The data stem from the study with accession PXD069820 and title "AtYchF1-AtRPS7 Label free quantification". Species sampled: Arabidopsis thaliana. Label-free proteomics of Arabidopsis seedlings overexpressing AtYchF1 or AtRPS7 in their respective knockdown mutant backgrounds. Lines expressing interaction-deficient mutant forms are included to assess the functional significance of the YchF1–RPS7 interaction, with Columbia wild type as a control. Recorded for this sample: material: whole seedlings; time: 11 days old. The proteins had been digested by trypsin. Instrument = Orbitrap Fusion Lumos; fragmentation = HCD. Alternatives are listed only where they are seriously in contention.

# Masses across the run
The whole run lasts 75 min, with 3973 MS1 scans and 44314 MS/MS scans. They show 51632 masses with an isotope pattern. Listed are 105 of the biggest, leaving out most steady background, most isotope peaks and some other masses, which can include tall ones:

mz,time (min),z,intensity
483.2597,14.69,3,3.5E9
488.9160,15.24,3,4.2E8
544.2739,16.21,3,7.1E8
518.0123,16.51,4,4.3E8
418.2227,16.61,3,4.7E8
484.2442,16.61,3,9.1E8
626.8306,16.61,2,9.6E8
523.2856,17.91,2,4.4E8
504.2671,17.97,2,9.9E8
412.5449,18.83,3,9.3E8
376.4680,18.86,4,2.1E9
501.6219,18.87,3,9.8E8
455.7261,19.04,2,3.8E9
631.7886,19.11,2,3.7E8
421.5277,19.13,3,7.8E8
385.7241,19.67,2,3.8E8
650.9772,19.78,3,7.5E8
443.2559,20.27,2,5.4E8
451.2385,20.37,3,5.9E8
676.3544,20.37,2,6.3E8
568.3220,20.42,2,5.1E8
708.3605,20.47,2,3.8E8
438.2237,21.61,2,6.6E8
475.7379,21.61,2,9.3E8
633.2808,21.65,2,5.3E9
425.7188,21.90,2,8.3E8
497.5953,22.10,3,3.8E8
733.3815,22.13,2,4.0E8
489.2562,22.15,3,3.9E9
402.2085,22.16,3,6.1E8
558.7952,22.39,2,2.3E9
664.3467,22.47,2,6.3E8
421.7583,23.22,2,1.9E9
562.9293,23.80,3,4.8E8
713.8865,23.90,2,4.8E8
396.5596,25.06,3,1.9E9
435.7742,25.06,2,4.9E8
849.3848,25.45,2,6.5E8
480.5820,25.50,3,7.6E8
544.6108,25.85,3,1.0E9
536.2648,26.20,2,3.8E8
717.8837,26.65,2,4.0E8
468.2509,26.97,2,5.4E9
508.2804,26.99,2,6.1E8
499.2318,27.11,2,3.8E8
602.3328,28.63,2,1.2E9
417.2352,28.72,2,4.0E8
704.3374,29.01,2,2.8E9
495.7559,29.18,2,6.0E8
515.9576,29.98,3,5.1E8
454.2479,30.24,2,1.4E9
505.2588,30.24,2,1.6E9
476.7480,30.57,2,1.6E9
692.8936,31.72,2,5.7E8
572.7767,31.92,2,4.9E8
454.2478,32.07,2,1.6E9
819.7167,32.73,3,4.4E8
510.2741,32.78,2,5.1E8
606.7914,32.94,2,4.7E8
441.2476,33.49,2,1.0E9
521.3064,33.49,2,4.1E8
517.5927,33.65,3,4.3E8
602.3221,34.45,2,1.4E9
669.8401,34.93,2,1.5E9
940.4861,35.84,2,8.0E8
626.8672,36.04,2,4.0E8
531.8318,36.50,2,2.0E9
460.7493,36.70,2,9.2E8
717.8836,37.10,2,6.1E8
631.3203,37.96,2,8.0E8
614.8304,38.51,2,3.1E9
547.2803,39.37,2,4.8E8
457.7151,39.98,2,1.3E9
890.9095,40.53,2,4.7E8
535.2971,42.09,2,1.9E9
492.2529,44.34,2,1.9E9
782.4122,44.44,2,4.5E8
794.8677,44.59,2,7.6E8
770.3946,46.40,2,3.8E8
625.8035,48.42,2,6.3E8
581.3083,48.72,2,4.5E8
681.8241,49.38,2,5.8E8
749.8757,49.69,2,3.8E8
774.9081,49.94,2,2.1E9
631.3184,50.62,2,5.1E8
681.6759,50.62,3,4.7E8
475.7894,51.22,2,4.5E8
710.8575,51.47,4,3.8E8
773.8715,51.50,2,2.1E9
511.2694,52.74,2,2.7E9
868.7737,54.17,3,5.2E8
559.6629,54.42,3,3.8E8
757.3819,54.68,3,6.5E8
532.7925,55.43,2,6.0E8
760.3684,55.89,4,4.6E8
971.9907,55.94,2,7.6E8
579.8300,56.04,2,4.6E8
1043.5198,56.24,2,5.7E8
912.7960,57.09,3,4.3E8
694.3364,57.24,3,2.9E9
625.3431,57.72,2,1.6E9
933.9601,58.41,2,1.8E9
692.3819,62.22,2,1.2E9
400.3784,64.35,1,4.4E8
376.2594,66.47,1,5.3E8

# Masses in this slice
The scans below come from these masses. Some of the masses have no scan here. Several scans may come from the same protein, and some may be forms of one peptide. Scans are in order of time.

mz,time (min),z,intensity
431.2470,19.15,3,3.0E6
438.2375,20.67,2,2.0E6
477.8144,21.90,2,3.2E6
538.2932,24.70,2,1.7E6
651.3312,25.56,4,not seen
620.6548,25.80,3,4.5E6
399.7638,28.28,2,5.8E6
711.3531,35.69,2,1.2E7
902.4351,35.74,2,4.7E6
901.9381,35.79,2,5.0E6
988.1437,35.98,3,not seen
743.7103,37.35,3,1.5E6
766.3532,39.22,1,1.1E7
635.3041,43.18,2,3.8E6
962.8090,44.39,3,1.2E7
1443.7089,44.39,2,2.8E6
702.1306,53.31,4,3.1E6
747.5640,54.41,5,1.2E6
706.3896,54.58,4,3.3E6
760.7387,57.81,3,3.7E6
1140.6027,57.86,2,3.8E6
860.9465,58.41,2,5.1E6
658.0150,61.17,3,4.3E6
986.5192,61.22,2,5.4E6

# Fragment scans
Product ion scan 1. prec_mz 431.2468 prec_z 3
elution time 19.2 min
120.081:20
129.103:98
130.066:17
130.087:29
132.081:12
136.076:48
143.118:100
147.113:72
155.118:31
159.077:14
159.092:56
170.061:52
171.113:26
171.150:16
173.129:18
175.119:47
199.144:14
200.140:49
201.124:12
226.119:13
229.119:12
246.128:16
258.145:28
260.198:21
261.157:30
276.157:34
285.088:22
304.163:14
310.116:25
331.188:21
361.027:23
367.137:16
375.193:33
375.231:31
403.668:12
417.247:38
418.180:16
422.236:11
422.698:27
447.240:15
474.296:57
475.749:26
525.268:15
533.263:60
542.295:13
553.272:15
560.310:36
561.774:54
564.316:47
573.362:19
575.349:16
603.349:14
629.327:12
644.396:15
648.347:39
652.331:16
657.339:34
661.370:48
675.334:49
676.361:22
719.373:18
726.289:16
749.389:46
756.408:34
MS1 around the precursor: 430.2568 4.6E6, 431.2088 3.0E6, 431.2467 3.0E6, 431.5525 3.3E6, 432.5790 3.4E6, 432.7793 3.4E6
Peak annotations: 147.113 is y1, 276.157 is y2, 375.231 is y3, 474.296 is y4, 573.362 is y5, 644.396 is y6, 648.347 is b5, 719.373 is b6, 129.103 is y1-18, 130.087 is y1-17, 258.145 is y2-18, 130.066 is y2-17(2+), 756.408 is y7-17, 564.316 is b10-18(2+), 136.076 is imm(Y)
Plausible peptides:
* IKNYEAVVVEK | 0.99
Probable co-eluting peptide: KAVENSPFLER/3 at m/z 430.57, with 175.119 is y1, 200.140 is b2, 304.163 is y2, 417.247 is y3, 542.295 is b5, 629.327 is b6, 661.370 is y5

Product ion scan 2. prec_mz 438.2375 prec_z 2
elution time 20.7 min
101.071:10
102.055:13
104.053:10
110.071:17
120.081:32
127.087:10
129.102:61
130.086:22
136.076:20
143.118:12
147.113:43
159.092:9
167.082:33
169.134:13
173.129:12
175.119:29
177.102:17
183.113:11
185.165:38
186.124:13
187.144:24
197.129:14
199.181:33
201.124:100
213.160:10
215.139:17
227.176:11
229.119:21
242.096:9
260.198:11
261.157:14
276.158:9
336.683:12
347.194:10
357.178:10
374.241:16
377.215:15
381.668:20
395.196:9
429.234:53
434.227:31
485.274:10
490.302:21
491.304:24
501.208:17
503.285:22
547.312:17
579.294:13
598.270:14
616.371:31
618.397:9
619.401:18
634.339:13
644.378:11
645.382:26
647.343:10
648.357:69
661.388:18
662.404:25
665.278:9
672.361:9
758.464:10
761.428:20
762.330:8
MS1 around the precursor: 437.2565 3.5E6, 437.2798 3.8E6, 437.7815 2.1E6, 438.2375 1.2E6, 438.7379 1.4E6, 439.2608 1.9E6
Peak annotations: 147.113 is y1, 260.198 is y2, 374.241 is y3, 503.285 is y4, 616.371 is y5, 129.102 is y1-18, 130.086 is y1-17, 485.274 is y4-18, 242.096 is b2-18, 598.270 is b5-18, 101.071 is a1, 429.234 is prec-18(2+), 102.055 is imm(E), 104.053 is imm(M)
Plausible peptides:
* QMLENLK | 0.99

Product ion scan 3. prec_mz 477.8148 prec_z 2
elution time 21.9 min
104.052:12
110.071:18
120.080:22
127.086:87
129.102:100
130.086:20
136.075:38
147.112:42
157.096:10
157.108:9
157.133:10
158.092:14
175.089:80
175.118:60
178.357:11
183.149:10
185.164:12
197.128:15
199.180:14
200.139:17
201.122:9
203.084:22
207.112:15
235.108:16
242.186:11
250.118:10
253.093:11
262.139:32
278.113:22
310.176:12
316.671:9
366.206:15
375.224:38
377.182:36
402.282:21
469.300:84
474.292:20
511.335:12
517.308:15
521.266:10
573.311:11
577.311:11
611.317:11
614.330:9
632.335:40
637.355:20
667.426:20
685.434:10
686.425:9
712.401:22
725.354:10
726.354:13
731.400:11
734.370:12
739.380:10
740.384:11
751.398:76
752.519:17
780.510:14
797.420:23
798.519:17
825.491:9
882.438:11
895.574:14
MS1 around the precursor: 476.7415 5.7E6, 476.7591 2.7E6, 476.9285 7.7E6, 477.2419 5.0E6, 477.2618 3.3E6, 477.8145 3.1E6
Peak annotations: 175.118 is y1, 685.434 is y6, 798.519 is y7, 511.335 is b4, 667.426 is b6, 780.510 is b7, 157.108 is y1-18, 158.092 is y1-17, 469.300 is prec-17(2+)
Plausible peptides:
* RLLQVGIR | 0.99

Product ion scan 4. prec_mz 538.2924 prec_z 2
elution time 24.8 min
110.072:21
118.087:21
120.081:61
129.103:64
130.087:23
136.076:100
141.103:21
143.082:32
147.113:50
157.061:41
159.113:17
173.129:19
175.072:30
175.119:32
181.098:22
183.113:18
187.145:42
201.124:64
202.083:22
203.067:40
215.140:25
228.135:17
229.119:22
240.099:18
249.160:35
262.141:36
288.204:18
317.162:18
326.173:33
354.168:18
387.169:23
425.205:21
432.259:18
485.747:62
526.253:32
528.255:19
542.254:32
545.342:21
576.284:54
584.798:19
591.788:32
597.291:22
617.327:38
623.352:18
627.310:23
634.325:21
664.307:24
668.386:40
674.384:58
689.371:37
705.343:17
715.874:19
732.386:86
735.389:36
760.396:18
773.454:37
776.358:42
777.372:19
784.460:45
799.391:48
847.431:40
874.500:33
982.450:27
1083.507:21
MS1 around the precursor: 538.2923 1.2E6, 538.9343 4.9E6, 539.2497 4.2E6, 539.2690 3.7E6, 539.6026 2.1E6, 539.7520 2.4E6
Peak annotations: 175.119 is y1, 288.204 is y2, 432.259 is y4, 545.342 is y5, 674.384 is y6, 773.454 is y7, 874.500 is y8, 202.083 is b2
Plausible peptides:
* NSTVEISGLR | 0.90

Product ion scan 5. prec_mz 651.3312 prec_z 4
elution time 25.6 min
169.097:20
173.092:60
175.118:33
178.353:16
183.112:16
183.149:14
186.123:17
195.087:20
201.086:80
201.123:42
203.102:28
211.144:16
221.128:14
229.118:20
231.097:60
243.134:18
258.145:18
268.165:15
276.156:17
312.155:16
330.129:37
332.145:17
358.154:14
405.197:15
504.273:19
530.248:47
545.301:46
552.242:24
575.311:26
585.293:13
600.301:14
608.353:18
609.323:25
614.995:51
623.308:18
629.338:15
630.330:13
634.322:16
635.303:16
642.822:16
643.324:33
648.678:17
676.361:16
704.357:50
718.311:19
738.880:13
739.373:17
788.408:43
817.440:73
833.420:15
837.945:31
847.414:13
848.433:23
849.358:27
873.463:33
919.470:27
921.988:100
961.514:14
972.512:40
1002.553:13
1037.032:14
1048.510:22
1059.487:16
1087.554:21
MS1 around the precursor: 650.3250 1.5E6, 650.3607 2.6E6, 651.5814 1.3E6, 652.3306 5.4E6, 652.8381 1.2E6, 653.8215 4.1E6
Peak annotations: 276.156 is y2, 405.197 is y3, 203.102 is y3(2+), 833.420 is y7, 961.514 is y8, 738.880 is y12(2+), 788.408 is y13(2+), 837.945 is y14(2+), 873.463 is y15(2+), 921.988 is y16(2+), 614.995 is y16(3+), 972.512 is y17(2+), 648.678 is y17(3+), 1037.032 is y18(2+), 1087.554 is y19(2+), 201.086 is b2, 330.129 is b3, 530.248 is b5, 258.145 is y2-18, 173.092 is a2, 169.097 is int(PA), 183.112 is int(VT-18), 201.123 is int(VT), 229.118 is int(EV), 231.097 is int(TE), 268.165 is int(PAV), 332.145 is int(TET)
Plausible peptides:
* AEEVTETPAVVEEEKKTEVVEEK | 0.99

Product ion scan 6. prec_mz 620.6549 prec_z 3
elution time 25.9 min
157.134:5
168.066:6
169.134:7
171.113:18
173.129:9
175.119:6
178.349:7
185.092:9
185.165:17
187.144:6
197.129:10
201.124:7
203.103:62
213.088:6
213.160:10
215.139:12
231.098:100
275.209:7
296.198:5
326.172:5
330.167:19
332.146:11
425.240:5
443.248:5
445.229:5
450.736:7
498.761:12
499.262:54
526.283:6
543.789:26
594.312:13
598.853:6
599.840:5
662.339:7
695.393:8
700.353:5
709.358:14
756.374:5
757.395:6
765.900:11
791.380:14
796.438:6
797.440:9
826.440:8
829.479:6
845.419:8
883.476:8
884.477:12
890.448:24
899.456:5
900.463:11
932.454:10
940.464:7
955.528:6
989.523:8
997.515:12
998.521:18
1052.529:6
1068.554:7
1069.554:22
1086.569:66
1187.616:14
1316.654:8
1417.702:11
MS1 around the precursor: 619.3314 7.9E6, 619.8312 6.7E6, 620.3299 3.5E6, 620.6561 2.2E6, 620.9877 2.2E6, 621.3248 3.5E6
Peak annotations: 275.209 is y2, 662.339 is y5, 791.380 is y6, 890.448 is y7, 989.523 is y8, 1086.569 is y9, 543.789 is y9(2+), 1187.616 is y10, 594.312 is y10(2+), 1316.654 is y11, 1417.702 is y12, 709.358 is y12(2+), 765.900 is y13(2+), 231.098 is b2, 330.167 is b3, 443.248 is b4, 1068.554 is y9-18, 700.353 is y12-18(2+), 213.088 is b2-18, 425.240 is b4-18, 526.283 is b5-18, 756.374 is b7-18, 203.103 is a2, 169.134 is int(PV-28), 185.165 is int(VI-28), 187.144 is int(IT-28), 197.129 is int(PV), 213.160 is int(VI), 215.139 is int(IT), 296.198 is int(PVV), 332.146 is int(TET), 445.229 is int(ITET)
Plausible peptides:
* TEVITETPVVEEEEKK | 0.99

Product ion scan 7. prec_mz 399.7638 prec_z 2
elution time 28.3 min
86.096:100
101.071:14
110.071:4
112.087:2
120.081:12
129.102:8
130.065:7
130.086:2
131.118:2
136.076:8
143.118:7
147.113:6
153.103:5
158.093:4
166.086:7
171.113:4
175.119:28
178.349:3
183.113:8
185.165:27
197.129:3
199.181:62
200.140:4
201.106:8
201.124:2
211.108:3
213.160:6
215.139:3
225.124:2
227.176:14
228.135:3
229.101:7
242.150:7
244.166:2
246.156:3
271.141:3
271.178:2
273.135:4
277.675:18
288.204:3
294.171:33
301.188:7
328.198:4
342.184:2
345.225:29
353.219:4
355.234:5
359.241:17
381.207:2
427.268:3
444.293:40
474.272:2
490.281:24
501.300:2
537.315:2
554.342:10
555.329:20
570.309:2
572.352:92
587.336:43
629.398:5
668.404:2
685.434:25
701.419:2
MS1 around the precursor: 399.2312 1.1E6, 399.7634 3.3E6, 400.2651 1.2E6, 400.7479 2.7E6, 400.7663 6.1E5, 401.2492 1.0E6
Compared with scan 3, this peptide measures about 156.10 Da lighter. Shared peaks include that scan's y1 and y6. Shifted by that mass: scan 3's b4 to 355.234 (b3 here).
Peak annotations: 175.119 is y1, 288.204 is y2, 345.225 is y3, 444.293 is y4, 572.352 is y5, 685.434 is y6, 227.176 is b2, 355.234 is b3, 158.093 is y1-17, 271.178 is y2-17, 328.198 is y3-17, 427.268 is y4-17, 555.329 is y5-17, 668.404 is y6-17, 199.181 is a2, 143.118 is int(GI-28), 171.113 is int(GI), 200.140 is int(QV-28), 228.135 is int(QV), 242.150 is int(LQ), 86.096 is imm(L/I), 101.071 is imm(Q), 112.087 is imm(R-17)
Plausible peptides:
* LLQVGIR | 0.99

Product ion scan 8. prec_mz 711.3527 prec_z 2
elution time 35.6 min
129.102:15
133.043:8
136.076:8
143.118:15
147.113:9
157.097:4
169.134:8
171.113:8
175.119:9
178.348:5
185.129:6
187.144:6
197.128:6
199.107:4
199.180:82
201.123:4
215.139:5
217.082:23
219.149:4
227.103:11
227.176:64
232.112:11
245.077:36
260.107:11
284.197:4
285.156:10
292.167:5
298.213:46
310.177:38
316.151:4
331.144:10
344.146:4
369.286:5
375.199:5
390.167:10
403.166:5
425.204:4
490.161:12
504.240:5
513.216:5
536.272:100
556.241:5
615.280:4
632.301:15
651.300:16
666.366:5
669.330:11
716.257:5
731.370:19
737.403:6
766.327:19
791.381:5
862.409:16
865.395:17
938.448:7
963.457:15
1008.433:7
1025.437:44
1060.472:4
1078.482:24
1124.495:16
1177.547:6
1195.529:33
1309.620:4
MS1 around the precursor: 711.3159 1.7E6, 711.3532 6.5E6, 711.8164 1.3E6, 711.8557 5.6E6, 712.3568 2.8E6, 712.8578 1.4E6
Peak annotations: 147.113 is y1, 310.177 is y2, 536.272 is y4, 651.300 is y5, 766.327 is y6, 865.395 is y7, 513.216 is y8(2+), 1124.495 is y9, 1195.529 is y10, 227.176 is b2, 298.213 is b3, 129.102 is y1-18, 292.167 is y2-18, 199.180 is a2, 143.118 is int(AV-28), 171.113 is int(AV), 185.129 is int(IA), 199.107 is int(PE-28), 227.103 is int(PE), 232.112 is int(VC(cam)-28), 260.107 is int(VC(cam)), 284.197 is int(IAV), 331.144 is int(AVC(cam)), 390.167 is int(PEY), 490.161 is int(C(cam)VDD), 133.043 is imm(C(cam)), 136.076 is imm(Y)
Plausible peptides:
* IIAVC(cam)VDDPEYK | 0.99
Probable co-eluting peptide: DEVDTMVQEAER/2 at m/z 711.32, with 175.119 is y1, 245.077 is b2, 344.146 is b3, 375.199 is y3, 504.240 is y4, 632.301 is y5, 731.370 is y6, 862.409 is y7, 963.457 is y8, 1078.482 is y9, 1177.547 is y10

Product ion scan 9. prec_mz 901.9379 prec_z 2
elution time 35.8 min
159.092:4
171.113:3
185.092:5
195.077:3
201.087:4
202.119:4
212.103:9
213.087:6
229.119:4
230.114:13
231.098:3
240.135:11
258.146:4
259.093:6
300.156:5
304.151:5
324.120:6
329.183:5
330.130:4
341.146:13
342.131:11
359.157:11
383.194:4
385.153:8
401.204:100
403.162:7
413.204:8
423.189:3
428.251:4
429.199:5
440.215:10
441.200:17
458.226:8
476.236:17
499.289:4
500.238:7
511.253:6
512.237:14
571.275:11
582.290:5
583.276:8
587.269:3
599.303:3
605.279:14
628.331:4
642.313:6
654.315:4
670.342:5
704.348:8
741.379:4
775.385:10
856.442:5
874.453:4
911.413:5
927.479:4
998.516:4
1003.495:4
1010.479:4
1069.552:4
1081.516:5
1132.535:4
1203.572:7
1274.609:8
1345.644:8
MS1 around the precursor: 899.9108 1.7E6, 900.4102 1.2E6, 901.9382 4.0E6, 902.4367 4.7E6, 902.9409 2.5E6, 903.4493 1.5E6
Peak annotations: 476.236 is y4, 605.279 is y5, 704.348 is y6, 775.385 is y7, 874.453 is y8, 1003.495 is y9, 1132.535 is y10, 1203.572 is y11, 1274.609 is y12, 1345.644 is y13, 230.114 is b2, 359.157 is b3, 458.226 is b4, 259.093 is y2-18, 330.130 is y3-18, 587.269 is y5-18, 856.442 is y8-18, 212.103 is b2-18, 213.087 is b2-17, 341.146 is b3-18, 342.131 is b3-17, 440.215 is b4-18, 441.200 is b4-17, 511.253 is b5-18, 512.237 is b5-17, 582.290 is b6-18, 583.276 is b6-17, 654.315 is b7-17, 911.413 is b9-18, 1010.479 is b10-18, 1081.516 is b11-18, 202.119 is a2, 171.113 is int(VA), 201.087 is int(AE), 229.119 is int(EV), 231.098 is int(TE), 240.135 is int(EK-18), 258.146 is int(EK), 300.156 is int(EVA), 329.183 is int(EKA), 401.204 is int(TEVA), 428.251 is int(AVEK), 429.199 is int(AEEV)
Plausible peptides:
* QTEVAAAEEVAVEKAEE | 0.99

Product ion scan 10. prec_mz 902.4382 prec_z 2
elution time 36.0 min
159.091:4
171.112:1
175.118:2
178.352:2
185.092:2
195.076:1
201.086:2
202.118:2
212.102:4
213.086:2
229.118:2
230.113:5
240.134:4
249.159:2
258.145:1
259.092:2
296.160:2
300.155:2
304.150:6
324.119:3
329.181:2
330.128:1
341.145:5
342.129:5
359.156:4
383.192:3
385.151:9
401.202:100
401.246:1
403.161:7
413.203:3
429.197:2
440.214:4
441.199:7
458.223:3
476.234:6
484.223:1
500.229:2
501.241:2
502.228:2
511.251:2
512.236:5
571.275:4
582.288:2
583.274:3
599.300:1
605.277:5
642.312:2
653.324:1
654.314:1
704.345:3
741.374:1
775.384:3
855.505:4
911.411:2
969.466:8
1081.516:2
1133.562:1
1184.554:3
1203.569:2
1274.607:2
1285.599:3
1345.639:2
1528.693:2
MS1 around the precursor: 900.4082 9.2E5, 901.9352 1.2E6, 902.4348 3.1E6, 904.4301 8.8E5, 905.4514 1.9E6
Peak annotations: 476.234 is y4, 605.277 is y5, 704.345 is y6, 775.384 is y7, 1203.569 is y11, 1274.607 is y12, 1345.639 is y13, 230.113 is b2, 359.156 is b3, 458.223 is b4, 259.092 is y2-18, 330.128 is y3-18, 212.102 is b2-18, 213.086 is b2-17, 341.145 is b3-18, 342.129 is b3-17, 440.214 is b4-18, 441.199 is b4-17, 511.251 is b5-18, 512.236 is b5-17, 582.288 is b6-18, 583.274 is b6-17, 653.324 is b7-18, 654.314 is b7-17, 911.411 is b9-18, 1081.516 is b11-18, 202.118 is a2, 300.155 is int(EVA), 329.181 is int(EKA), 401.202 is int(TEVA), 429.197 is int(AEEV)
Plausible peptides:
* QTEVAAAEEVAVEKAEE as its M+1 isotope | 0.99

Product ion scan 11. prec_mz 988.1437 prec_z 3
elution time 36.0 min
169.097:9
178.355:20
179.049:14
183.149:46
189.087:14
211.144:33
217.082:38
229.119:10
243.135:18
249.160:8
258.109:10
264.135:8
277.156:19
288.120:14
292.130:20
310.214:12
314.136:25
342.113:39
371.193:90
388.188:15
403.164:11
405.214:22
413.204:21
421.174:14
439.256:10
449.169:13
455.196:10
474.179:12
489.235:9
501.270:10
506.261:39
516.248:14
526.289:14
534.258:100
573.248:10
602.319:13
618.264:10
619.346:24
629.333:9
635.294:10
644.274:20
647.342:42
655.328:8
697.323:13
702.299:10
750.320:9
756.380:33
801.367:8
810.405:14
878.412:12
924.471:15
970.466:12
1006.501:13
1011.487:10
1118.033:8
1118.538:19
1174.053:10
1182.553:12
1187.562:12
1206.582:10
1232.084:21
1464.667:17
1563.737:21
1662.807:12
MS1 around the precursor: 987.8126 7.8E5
Peak annotations: 635.294 is y5, 750.320 is y6, 878.412 is y7, 1006.501 is y8, 1206.582 is y10, 1464.667 is y12, 1563.737 is y13, 1662.807 is y14, 1118.033 is y19(2+), 1182.553 is y20(2+), 1232.084 is y21(2+), 217.082 is b2, 288.120 is b3, 618.264 is y5-17, 1118.538 is y9-17, 1174.053 is y20-17(2+), 189.087 is a2, 310.214 is int(PIV), 439.256 is int(PIVE), 501.270 is int(EKKD)
Plausible peptides:
* SEAPIVETNEEVVVEEAEKKDEETEK as its M+2 isotope | 0.99

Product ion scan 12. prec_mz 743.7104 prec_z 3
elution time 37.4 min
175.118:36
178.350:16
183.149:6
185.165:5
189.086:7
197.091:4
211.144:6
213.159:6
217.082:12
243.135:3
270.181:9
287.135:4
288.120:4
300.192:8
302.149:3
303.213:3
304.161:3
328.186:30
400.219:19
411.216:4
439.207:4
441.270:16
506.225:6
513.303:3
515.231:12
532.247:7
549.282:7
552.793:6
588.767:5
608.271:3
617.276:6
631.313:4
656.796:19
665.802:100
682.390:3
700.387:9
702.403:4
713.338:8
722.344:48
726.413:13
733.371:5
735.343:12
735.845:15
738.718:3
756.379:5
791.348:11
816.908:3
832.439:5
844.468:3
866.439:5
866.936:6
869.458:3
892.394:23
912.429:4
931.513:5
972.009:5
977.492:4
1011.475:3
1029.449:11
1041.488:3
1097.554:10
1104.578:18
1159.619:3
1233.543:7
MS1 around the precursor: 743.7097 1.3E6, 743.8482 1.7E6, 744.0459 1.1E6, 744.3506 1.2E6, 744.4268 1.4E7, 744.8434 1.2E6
Peak annotations: 733.371 is y6, 832.439 is y7, 931.513 is y8, 1159.619 is y10, 816.908 is y14(2+), 866.439 is y15(2+), 217.082 is b2, 288.120 is b3, 189.086 is a2, 866.936 is y15(2+) iso1
Plausible peptides:
* SEAPIVETNEEVVVEEAEKK | 0.90

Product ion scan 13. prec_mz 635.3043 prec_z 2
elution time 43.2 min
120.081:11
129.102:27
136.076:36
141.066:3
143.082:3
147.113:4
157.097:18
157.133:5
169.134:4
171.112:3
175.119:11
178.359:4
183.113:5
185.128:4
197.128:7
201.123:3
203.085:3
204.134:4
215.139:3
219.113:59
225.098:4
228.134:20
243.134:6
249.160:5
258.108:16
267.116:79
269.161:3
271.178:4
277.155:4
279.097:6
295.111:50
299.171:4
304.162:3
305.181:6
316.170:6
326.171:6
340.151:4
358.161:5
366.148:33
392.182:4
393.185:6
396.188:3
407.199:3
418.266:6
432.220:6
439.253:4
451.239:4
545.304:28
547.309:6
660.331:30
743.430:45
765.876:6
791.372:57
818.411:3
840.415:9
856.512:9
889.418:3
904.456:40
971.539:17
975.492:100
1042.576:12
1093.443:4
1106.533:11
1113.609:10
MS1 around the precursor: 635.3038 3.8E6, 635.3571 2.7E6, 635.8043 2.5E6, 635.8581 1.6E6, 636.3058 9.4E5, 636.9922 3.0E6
Peak annotations: 175.119 is y1, 304.162 is y2, 432.220 is y3, 545.304 is y4, 660.331 is y5, 791.372 is y6, 396.188 is y6(2+), 904.456 is y7, 975.492 is y8, 1106.533 is y9, 295.111 is b2, 366.148 is b3, 267.116 is a2, 157.133 is int(AL-28), 185.128 is int(AL), 203.085 is int(MA), 258.108 is int(QE), 316.170 is int(MAL), 136.076 is imm(Y)
Plausible peptides:
* YMALMDLQER | 0.99
Probable co-eluting peptide: GVAADLPVELTGK/2 at m/z 635.36, with 147.113 is y1, 157.097 is b2, 204.134 is y2, 228.134 is b3, 299.171 is b4, 305.181 is y3, 418.266 is y4, 547.309 is y5, 743.430 is y7, 856.512 is y8, 971.539 is y9, 1042.576 is y10, 1113.609 is y11

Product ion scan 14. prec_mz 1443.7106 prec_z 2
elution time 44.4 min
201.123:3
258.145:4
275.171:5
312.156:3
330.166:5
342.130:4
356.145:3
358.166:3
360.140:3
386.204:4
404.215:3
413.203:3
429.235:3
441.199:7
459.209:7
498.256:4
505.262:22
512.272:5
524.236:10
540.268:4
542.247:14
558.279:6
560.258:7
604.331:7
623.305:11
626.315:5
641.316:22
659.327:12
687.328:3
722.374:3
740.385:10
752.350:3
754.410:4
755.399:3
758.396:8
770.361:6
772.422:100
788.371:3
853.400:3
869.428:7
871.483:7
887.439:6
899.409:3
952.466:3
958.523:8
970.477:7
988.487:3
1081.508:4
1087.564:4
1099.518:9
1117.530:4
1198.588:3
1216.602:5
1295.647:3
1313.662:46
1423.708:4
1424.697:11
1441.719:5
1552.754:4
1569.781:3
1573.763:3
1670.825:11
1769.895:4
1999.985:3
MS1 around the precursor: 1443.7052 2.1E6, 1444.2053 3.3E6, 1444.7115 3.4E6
Peak annotations: 275.171 is y2, 404.215 is y3, 505.262 is y4, 604.331 is y5, 772.422 is y7, 871.483 is y8, 958.523 is y9, 1087.564 is y10, 1313.662 is y12, 1441.719 is y13, 1569.781 is y14, 1769.895 is y16, 1999.985 is y18, 201.123 is b2, 330.166 is b3, 459.209 is b4, 560.258 is b5, 659.327 is b6, 758.396 is b7, 887.439 is b8, 988.487 is b9, 1117.530 is b10, 1216.602 is b11, 1573.763 is b14, 1670.825 is b15, 258.145 is y2-17, 386.204 is y3-18, 754.410 is y7-18, 755.399 is y7-17, 1295.647 is y12-18, 1423.708 is y13-18, 1424.697 is y13-17, 1552.754 is y14-17, 312.156 is b3-18, 441.199 is b4-18, 542.247 is b5-18, 641.316 is b6-18, 740.385 is b7-18, 869.428 is b8-18, 970.477 is b9-18, 1099.518 is b10-18, 1198.588 is b11-18, 342.130 is int(EET-18), 356.145 is int(PEE), 360.140 is int(EET), 413.203 is int(ESVP), 429.235 is int(ETVV), 498.256 is int(PAVTE), 626.315 is int(PAVTEQ)
Plausible peptides:
* TVEETVVETEVTQQPEESVPAVTEQK | 0.99

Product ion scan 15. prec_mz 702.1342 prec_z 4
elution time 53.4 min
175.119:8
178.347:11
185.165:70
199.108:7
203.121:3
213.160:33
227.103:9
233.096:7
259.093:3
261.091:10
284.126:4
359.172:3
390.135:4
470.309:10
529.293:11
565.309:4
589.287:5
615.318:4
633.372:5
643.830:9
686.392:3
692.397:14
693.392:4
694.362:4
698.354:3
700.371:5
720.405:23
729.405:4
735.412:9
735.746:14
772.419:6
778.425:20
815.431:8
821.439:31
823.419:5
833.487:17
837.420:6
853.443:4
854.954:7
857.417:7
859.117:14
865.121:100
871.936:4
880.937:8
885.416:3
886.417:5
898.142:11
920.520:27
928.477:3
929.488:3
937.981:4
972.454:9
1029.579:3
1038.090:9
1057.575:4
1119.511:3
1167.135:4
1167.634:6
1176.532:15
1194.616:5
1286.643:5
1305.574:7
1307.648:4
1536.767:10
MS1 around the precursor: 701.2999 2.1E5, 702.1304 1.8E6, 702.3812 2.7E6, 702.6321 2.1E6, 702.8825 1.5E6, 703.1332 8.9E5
Peak annotations: 175.119 is y1, 470.309 is y4, 633.372 is y5, 720.405 is y6, 833.487 is y7, 920.520 is y8, 1057.575 is y9, 529.293 is y9(2+), 615.318 is y11(2+), 1286.643 is y12, 643.830 is y12(2+), 700.371 is y13(2+), 1038.090 is y19(2+), 692.397 is y19(3+), 735.412 is y20(3+), 1167.135 is y21(2+), 778.425 is y21(3+), 821.439 is y22(3+), 865.121 is y23(3+), 898.142 is y24(3+), 213.160 is b2, 1194.616 is b10, 1029.579 is y19-17(2+), 185.165 is a2, 199.108 is int(EP-28), 227.103 is int(EP), 233.096 is int(ME-28), 259.093 is int(EE), 261.091 is int(ME), 390.135 is int(MEE), 735.746 is y20(3+) iso1, 1167.634 is y21(2+) iso1
Plausible peptides:
* LVMEEEPLRPLVIGGDHSISYPVVR | 0.60
* LVMEEEPLRPLVLGGDHSISYPVVR | 0.30

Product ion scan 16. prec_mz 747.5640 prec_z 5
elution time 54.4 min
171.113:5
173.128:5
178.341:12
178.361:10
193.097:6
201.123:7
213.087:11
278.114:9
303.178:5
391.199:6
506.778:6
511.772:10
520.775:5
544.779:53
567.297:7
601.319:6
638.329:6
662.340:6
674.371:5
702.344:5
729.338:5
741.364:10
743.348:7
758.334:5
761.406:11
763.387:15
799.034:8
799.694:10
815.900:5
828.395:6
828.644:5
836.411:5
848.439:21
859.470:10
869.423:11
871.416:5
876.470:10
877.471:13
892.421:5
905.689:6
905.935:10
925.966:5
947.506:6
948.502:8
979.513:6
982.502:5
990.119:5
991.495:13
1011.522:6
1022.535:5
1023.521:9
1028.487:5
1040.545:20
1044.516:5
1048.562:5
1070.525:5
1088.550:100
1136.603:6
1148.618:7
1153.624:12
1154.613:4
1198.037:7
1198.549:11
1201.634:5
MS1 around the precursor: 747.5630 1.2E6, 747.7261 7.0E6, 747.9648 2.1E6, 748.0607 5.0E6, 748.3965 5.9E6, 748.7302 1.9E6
Peak annotations: 567.297 is y5, 638.329 is y6, 1198.037 is y20(2+), 799.034 is y20(3+), 990.119 is y25(3+), 171.113 is b2, 1201.634 is b12, 1040.545 is b19-18(2+), 1198.549 is y20(2+) iso1
Plausible peptides:
* LGGPVDILHLDAHPDIYDRFEGNYYSHASSFAR as its M+1 isotope | 0.60

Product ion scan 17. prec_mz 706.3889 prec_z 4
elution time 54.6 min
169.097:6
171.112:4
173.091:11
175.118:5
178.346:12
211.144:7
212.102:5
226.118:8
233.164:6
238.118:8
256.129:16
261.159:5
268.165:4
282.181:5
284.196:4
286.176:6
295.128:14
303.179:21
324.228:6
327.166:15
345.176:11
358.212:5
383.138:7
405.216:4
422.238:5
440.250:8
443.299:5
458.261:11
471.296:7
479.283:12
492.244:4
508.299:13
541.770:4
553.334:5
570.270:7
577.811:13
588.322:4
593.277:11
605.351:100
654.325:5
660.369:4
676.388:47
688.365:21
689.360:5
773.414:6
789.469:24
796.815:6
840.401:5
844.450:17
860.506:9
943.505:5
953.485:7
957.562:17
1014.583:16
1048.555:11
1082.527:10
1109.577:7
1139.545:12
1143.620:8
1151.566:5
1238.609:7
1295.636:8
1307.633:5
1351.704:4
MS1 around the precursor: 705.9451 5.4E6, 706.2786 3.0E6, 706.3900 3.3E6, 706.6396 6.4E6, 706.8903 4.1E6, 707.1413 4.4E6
Peak annotations: 175.118 is y1, 508.299 is y4, 605.351 is y5, 303.179 is y5(2+), 676.388 is y6, 789.469 is y7, 860.506 is y8, 957.562 is y9, 479.283 is y9(2+), 1014.583 is y10, 1143.620 is y11, 1048.555 is y20(2+), 173.091 is b2, 345.176 is b4, 458.261 is b5, 588.322 is y5-17, 256.129 is b3-18, 327.166 is b4-18, 440.250 is b5-18, 553.334 is b6-18, 169.097 is int(PA), 171.112 is int(LG), 211.144 is int(PL), 226.118 is int(GPA), 233.164 is int(FL-28), 261.159 is int(FL), 268.165 is int(PLG), 282.181 is int(PAL), 284.196 is int(LLG), 286.176 is int(TAL)
Plausible peptides:
* ATTALLGVPLGHNSSFLEGPALAPPHVR | 0.99

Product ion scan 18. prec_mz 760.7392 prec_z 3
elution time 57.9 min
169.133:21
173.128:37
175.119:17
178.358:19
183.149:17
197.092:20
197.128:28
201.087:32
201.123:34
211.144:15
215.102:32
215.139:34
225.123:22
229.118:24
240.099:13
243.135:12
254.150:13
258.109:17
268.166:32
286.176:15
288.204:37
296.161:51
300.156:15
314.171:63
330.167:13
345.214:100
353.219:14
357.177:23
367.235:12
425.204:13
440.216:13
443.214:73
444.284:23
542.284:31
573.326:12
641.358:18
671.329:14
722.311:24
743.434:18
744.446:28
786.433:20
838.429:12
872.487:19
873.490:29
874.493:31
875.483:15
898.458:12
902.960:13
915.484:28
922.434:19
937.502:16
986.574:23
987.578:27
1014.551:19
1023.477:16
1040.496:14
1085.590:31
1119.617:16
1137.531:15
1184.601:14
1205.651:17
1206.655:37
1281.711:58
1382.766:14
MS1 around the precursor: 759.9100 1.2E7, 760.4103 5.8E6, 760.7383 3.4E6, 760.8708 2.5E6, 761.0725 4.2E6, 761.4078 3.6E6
Peak annotations: 345.214 is y3, 444.284 is y4, 573.326 is y5, 786.433 is y7, 915.484 is y8, 1014.551 is y9, 1085.590 is y10, 1281.711 is y12, 641.358 is y12(2+), 1382.766 is y13, 215.102 is b2, 314.171 is b3, 443.214 is b4, 542.284 is b5, 671.329 is b6, 898.458 is b8, 197.092 is b2-18, 296.161 is b3-18, 425.204 is b4-18, 286.176 is a3, 169.133 is int(PV-28), 173.128 is int(TV-28), 197.128 is int(PV), 201.123 is int(TV), 229.118 is int(VE), 240.099 is int(EQ-18), 258.109 is int(EQ), 268.166 is int(PVA), 300.156 is int(AVE), 330.167 is int(TVE), 357.177 is int(VEQ), 367.235 is int(PVAV)
Plausible peptides:
* (ac)-ATVEVEQVTPVAVENVEVPTK | 0.99

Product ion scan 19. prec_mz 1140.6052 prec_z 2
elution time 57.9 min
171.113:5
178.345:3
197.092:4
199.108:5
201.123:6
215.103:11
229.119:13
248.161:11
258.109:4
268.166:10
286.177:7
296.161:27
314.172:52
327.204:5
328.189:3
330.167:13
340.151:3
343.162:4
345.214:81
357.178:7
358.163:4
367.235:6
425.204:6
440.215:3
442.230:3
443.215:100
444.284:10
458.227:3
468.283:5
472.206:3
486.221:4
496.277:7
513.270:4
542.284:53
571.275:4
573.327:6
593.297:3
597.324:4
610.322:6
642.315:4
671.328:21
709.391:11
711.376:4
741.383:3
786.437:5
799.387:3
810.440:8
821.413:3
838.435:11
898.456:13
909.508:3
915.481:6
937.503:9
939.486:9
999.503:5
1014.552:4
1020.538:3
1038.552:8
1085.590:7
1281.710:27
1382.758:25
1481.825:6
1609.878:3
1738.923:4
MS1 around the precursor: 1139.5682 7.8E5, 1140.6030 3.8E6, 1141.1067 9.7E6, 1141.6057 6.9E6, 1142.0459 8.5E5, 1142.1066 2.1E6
Same neutral mass as scan 18, in a different charge state and at about the same time. Shared peaks include that scan's y4, y5, y7, y8, y9, y10, y12 and y13.
Peak annotations: 248.161 is y2, 345.214 is y3, 444.284 is y4, 573.327 is y5, 786.437 is y7, 915.481 is y8, 1014.552 is y9, 1085.590 is y10, 1281.710 is y12, 1382.758 is y13, 1481.825 is y14, 1609.878 is y15, 1738.923 is y16, 215.103 is b2, 314.172 is b3, 443.215 is b4, 542.284 is b5, 671.328 is b6, 799.387 is b7, 898.456 is b8, 999.503 is b9, 327.204 is y3-18, 328.189 is y3-17, 197.092 is b2-18, 296.161 is b3-18, 425.204 is b4-18, 286.177 is a3, 171.113 is int(VA), 199.108 is int(TP), 201.123 is int(TV), 229.119 is int(VE), 258.109 is int(EQ), 268.166 is int(PVA), 330.167 is int(TVE), 340.151 is int(EVE-18), 343.162 is int(VEN), 357.178 is int(VEQ), 358.163 is int(EVE), 367.235 is int(PVAV), 442.230 is int(VENV), 458.227 is int(EQVT), 472.206 is int(ENVE), 486.221 is int(EVEQ), 496.277 is int(PVAVE), 610.322 is int(PVAVEN)
Plausible peptides:
* (ac)-ATVEVEQVTPVAVENVEVPTK | 0.99

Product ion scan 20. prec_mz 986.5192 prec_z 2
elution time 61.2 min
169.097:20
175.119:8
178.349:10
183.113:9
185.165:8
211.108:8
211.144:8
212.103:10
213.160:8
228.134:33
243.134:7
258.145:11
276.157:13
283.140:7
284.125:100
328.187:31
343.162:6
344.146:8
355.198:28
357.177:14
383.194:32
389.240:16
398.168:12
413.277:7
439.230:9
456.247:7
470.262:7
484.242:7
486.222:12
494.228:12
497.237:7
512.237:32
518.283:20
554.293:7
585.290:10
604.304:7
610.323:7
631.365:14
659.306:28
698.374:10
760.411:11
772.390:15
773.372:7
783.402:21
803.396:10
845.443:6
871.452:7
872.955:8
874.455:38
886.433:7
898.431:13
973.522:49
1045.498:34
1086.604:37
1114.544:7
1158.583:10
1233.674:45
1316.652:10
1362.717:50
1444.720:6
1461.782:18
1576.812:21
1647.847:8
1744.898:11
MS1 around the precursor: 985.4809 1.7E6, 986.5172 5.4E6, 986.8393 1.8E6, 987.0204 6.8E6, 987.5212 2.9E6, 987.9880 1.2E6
Peak annotations: 276.157 is y2, 389.240 is y3, 518.283 is y4, 631.365 is y5, 760.411 is y6, 874.455 is y7, 973.522 is y8, 1086.604 is y9, 1233.674 is y10, 1362.717 is y11, 1461.782 is y12, 1576.812 is y13, 1647.847 is y14, 1744.898 is y15, 872.955 is y15(2+), 228.134 is b2, 610.323 is b6, 886.433 is b8, 258.145 is y2-18, 211.108 is b2-17, 494.228 is b5-17, 169.097 is int(PA), 212.103 is int(NP), 243.134 is int(EL), 283.140 is int(NPA), 284.125 is int(PAD), 343.162 is int(VNE), 344.146 is int(DVE), 357.177 is int(NEL), 383.194 is int(PADV), 398.168 is int(NPAD), 456.247 is int(IVNE), 486.222 is int(NELE), 512.237 is int(PADVE), 659.306 is int(PADVEF)
Plausible peptides:
* INPADVEFIVNELEIEK | 0.99
Probable co-eluting peptide: IVDIPTSALAFDPATGAGTIFDSGTVYTR/3 at m/z 986.17, with 175.119 is y1, 213.160 is b2, 328.187 is b3, 439.230 is y3, 783.402 is y7, 898.431 is y8, 1045.498 is y9, 1158.583 is y10, 1316.652 is y12

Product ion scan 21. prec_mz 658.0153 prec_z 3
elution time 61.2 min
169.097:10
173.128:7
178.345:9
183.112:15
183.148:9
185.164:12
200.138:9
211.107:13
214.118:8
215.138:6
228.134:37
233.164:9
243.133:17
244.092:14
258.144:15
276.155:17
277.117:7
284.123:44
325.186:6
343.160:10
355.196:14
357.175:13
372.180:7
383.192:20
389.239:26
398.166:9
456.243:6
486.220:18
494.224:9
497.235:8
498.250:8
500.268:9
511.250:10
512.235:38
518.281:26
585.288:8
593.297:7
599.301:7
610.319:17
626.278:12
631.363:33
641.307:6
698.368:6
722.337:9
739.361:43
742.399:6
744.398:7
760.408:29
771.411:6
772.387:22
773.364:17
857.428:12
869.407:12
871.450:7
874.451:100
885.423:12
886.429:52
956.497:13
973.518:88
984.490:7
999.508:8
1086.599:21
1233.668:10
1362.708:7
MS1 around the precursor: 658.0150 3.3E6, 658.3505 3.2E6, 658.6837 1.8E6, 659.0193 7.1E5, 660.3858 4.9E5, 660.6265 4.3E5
The same neutral mass as scan 20, at another charge and at about the same time. The peaks in common include that scan's y4, y5, y6, y7, y8, y9, y10 and y11.
Peak annotations: 276.155 is y2, 389.239 is y3, 518.281 is y4, 631.363 is y5, 760.408 is y6, 874.451 is y7, 973.518 is y8, 1086.599 is y9, 1233.668 is y10, 1362.708 is y11, 228.134 is b2, 325.186 is b3, 511.250 is b5, 610.319 is b6, 739.361 is b7, 886.429 is b8, 999.508 is b9, 258.144 is y2-18, 500.268 is y4-18, 742.399 is y6-18, 857.428 is y7-17, 956.497 is y8-17, 211.107 is b2-17, 494.224 is b5-17, 593.297 is b6-17, 722.337 is b7-17, 869.407 is b8-17, 200.138 is a2, 169.097 is int(PA), 214.118 is int(VN), 215.138 is int(EL-28), 243.133 is int(EL), 244.092 is int(NE), 277.117 is int(EF), 284.123 is int(PAD), 343.160 is int(VNE), 357.175 is int(NEL), 383.192 is int(PADV), 398.166 is int(NPAD), 456.243 is int(IVNE), 486.220 is int(NELE), 512.235 is int(PADVE)
Plausible peptides:
* INPADVEFIVNELEIEK | 0.99

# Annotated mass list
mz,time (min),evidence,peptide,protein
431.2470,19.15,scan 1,IKNYEAVVVEK,CYS4
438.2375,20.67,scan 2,QMLENLK,ARGAH2
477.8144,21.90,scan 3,RLLQVGIR,ARGAH2 (or a close relative)
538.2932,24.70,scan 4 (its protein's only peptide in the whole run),NSTVEISGLR,ABCI20 (rests on one peptide)
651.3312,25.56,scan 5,AEEVTETPAVVEEEKKTEVVEEK,CCaP2
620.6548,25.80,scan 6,TEVITETPVVEEEEKK,CCaP2
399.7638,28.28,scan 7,LLQVGIR,ARGAH2 (or a close relative)
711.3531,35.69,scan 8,IIAVC(cam)VDDPEYK,PPA5 (or a close relative)
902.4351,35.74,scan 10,QTEVAAAEEVAVEKAEE as its M+1 isotope,CCaP2
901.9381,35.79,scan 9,QTEVAAAEEVAVEKAEE,CCaP2
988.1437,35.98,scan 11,SEAPIVETNEEVVVEEAEKKDEETEK as its M+2 isotope,CCaP2
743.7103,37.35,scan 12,SEAPIVETNEEVVVEEAEKK,CCaP2
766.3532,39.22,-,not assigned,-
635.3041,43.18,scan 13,YMALMDLQER,NADP-ME2 (or a close relative)
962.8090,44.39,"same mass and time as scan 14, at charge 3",TVEETVVETEVTQQPEESVPAVTEQK,CCaP2
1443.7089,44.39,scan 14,TVEETVVETEVTQQPEESVPAVTEQK,CCaP2
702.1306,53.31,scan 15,LVMEEEPLRPLVIGGDHSISYPVVR (I or L uncertain),ARGAH2 (or a close relative)
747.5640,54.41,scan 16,LGGPVDILHLDAHPDIYDRFEGNYYSHASSFAR as its M+1 isotope (uncertain),"ARGAH2, if the peptide is right"
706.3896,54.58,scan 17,ATTALLGVPLGHNSSFLEGPALAPPHVR,ARGAH2
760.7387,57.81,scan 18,(ac)-ATVEVEQVTPVAVENVEVPTK,CCaP2
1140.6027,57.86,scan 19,(ac)-ATVEVEQVTPVAVENVEVPTK,CCaP2
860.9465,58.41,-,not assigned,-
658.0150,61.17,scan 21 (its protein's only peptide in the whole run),INPADVEFIVNELEIEK,Nascent polypeptide-associated complex subunit alpha-like UBA domain-containing protein (A0A384KCV4) (rests on one peptide)
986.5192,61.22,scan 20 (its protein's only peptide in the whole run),INPADVEFIVNELEIEK,Nascent polypeptide-associated complex subunit alpha-like UBA domain-containing protein (A0A384KCV4) (rests on one peptide)

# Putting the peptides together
- Scans 2, 3, 7, 15 and 17: 5 peptides of Arginase 2, chloroplastic/mitochondrial (ARGAH2, Q9ZPF5). These scans cover residues 65-92, 147-171, 218-225 and 253-259 of its 344 residues. 3 of the peptides could also come from a close relative. Scan 16 may belong here too.
- Scans 5, 6, 9, 10, 11, 12, 14, 18 and 19: 7 peptides of Cytosolic calcium-binding protein 2 (CCaP2, O65370). These scans cover residues 2-74 and 83-138 of its 138 residues.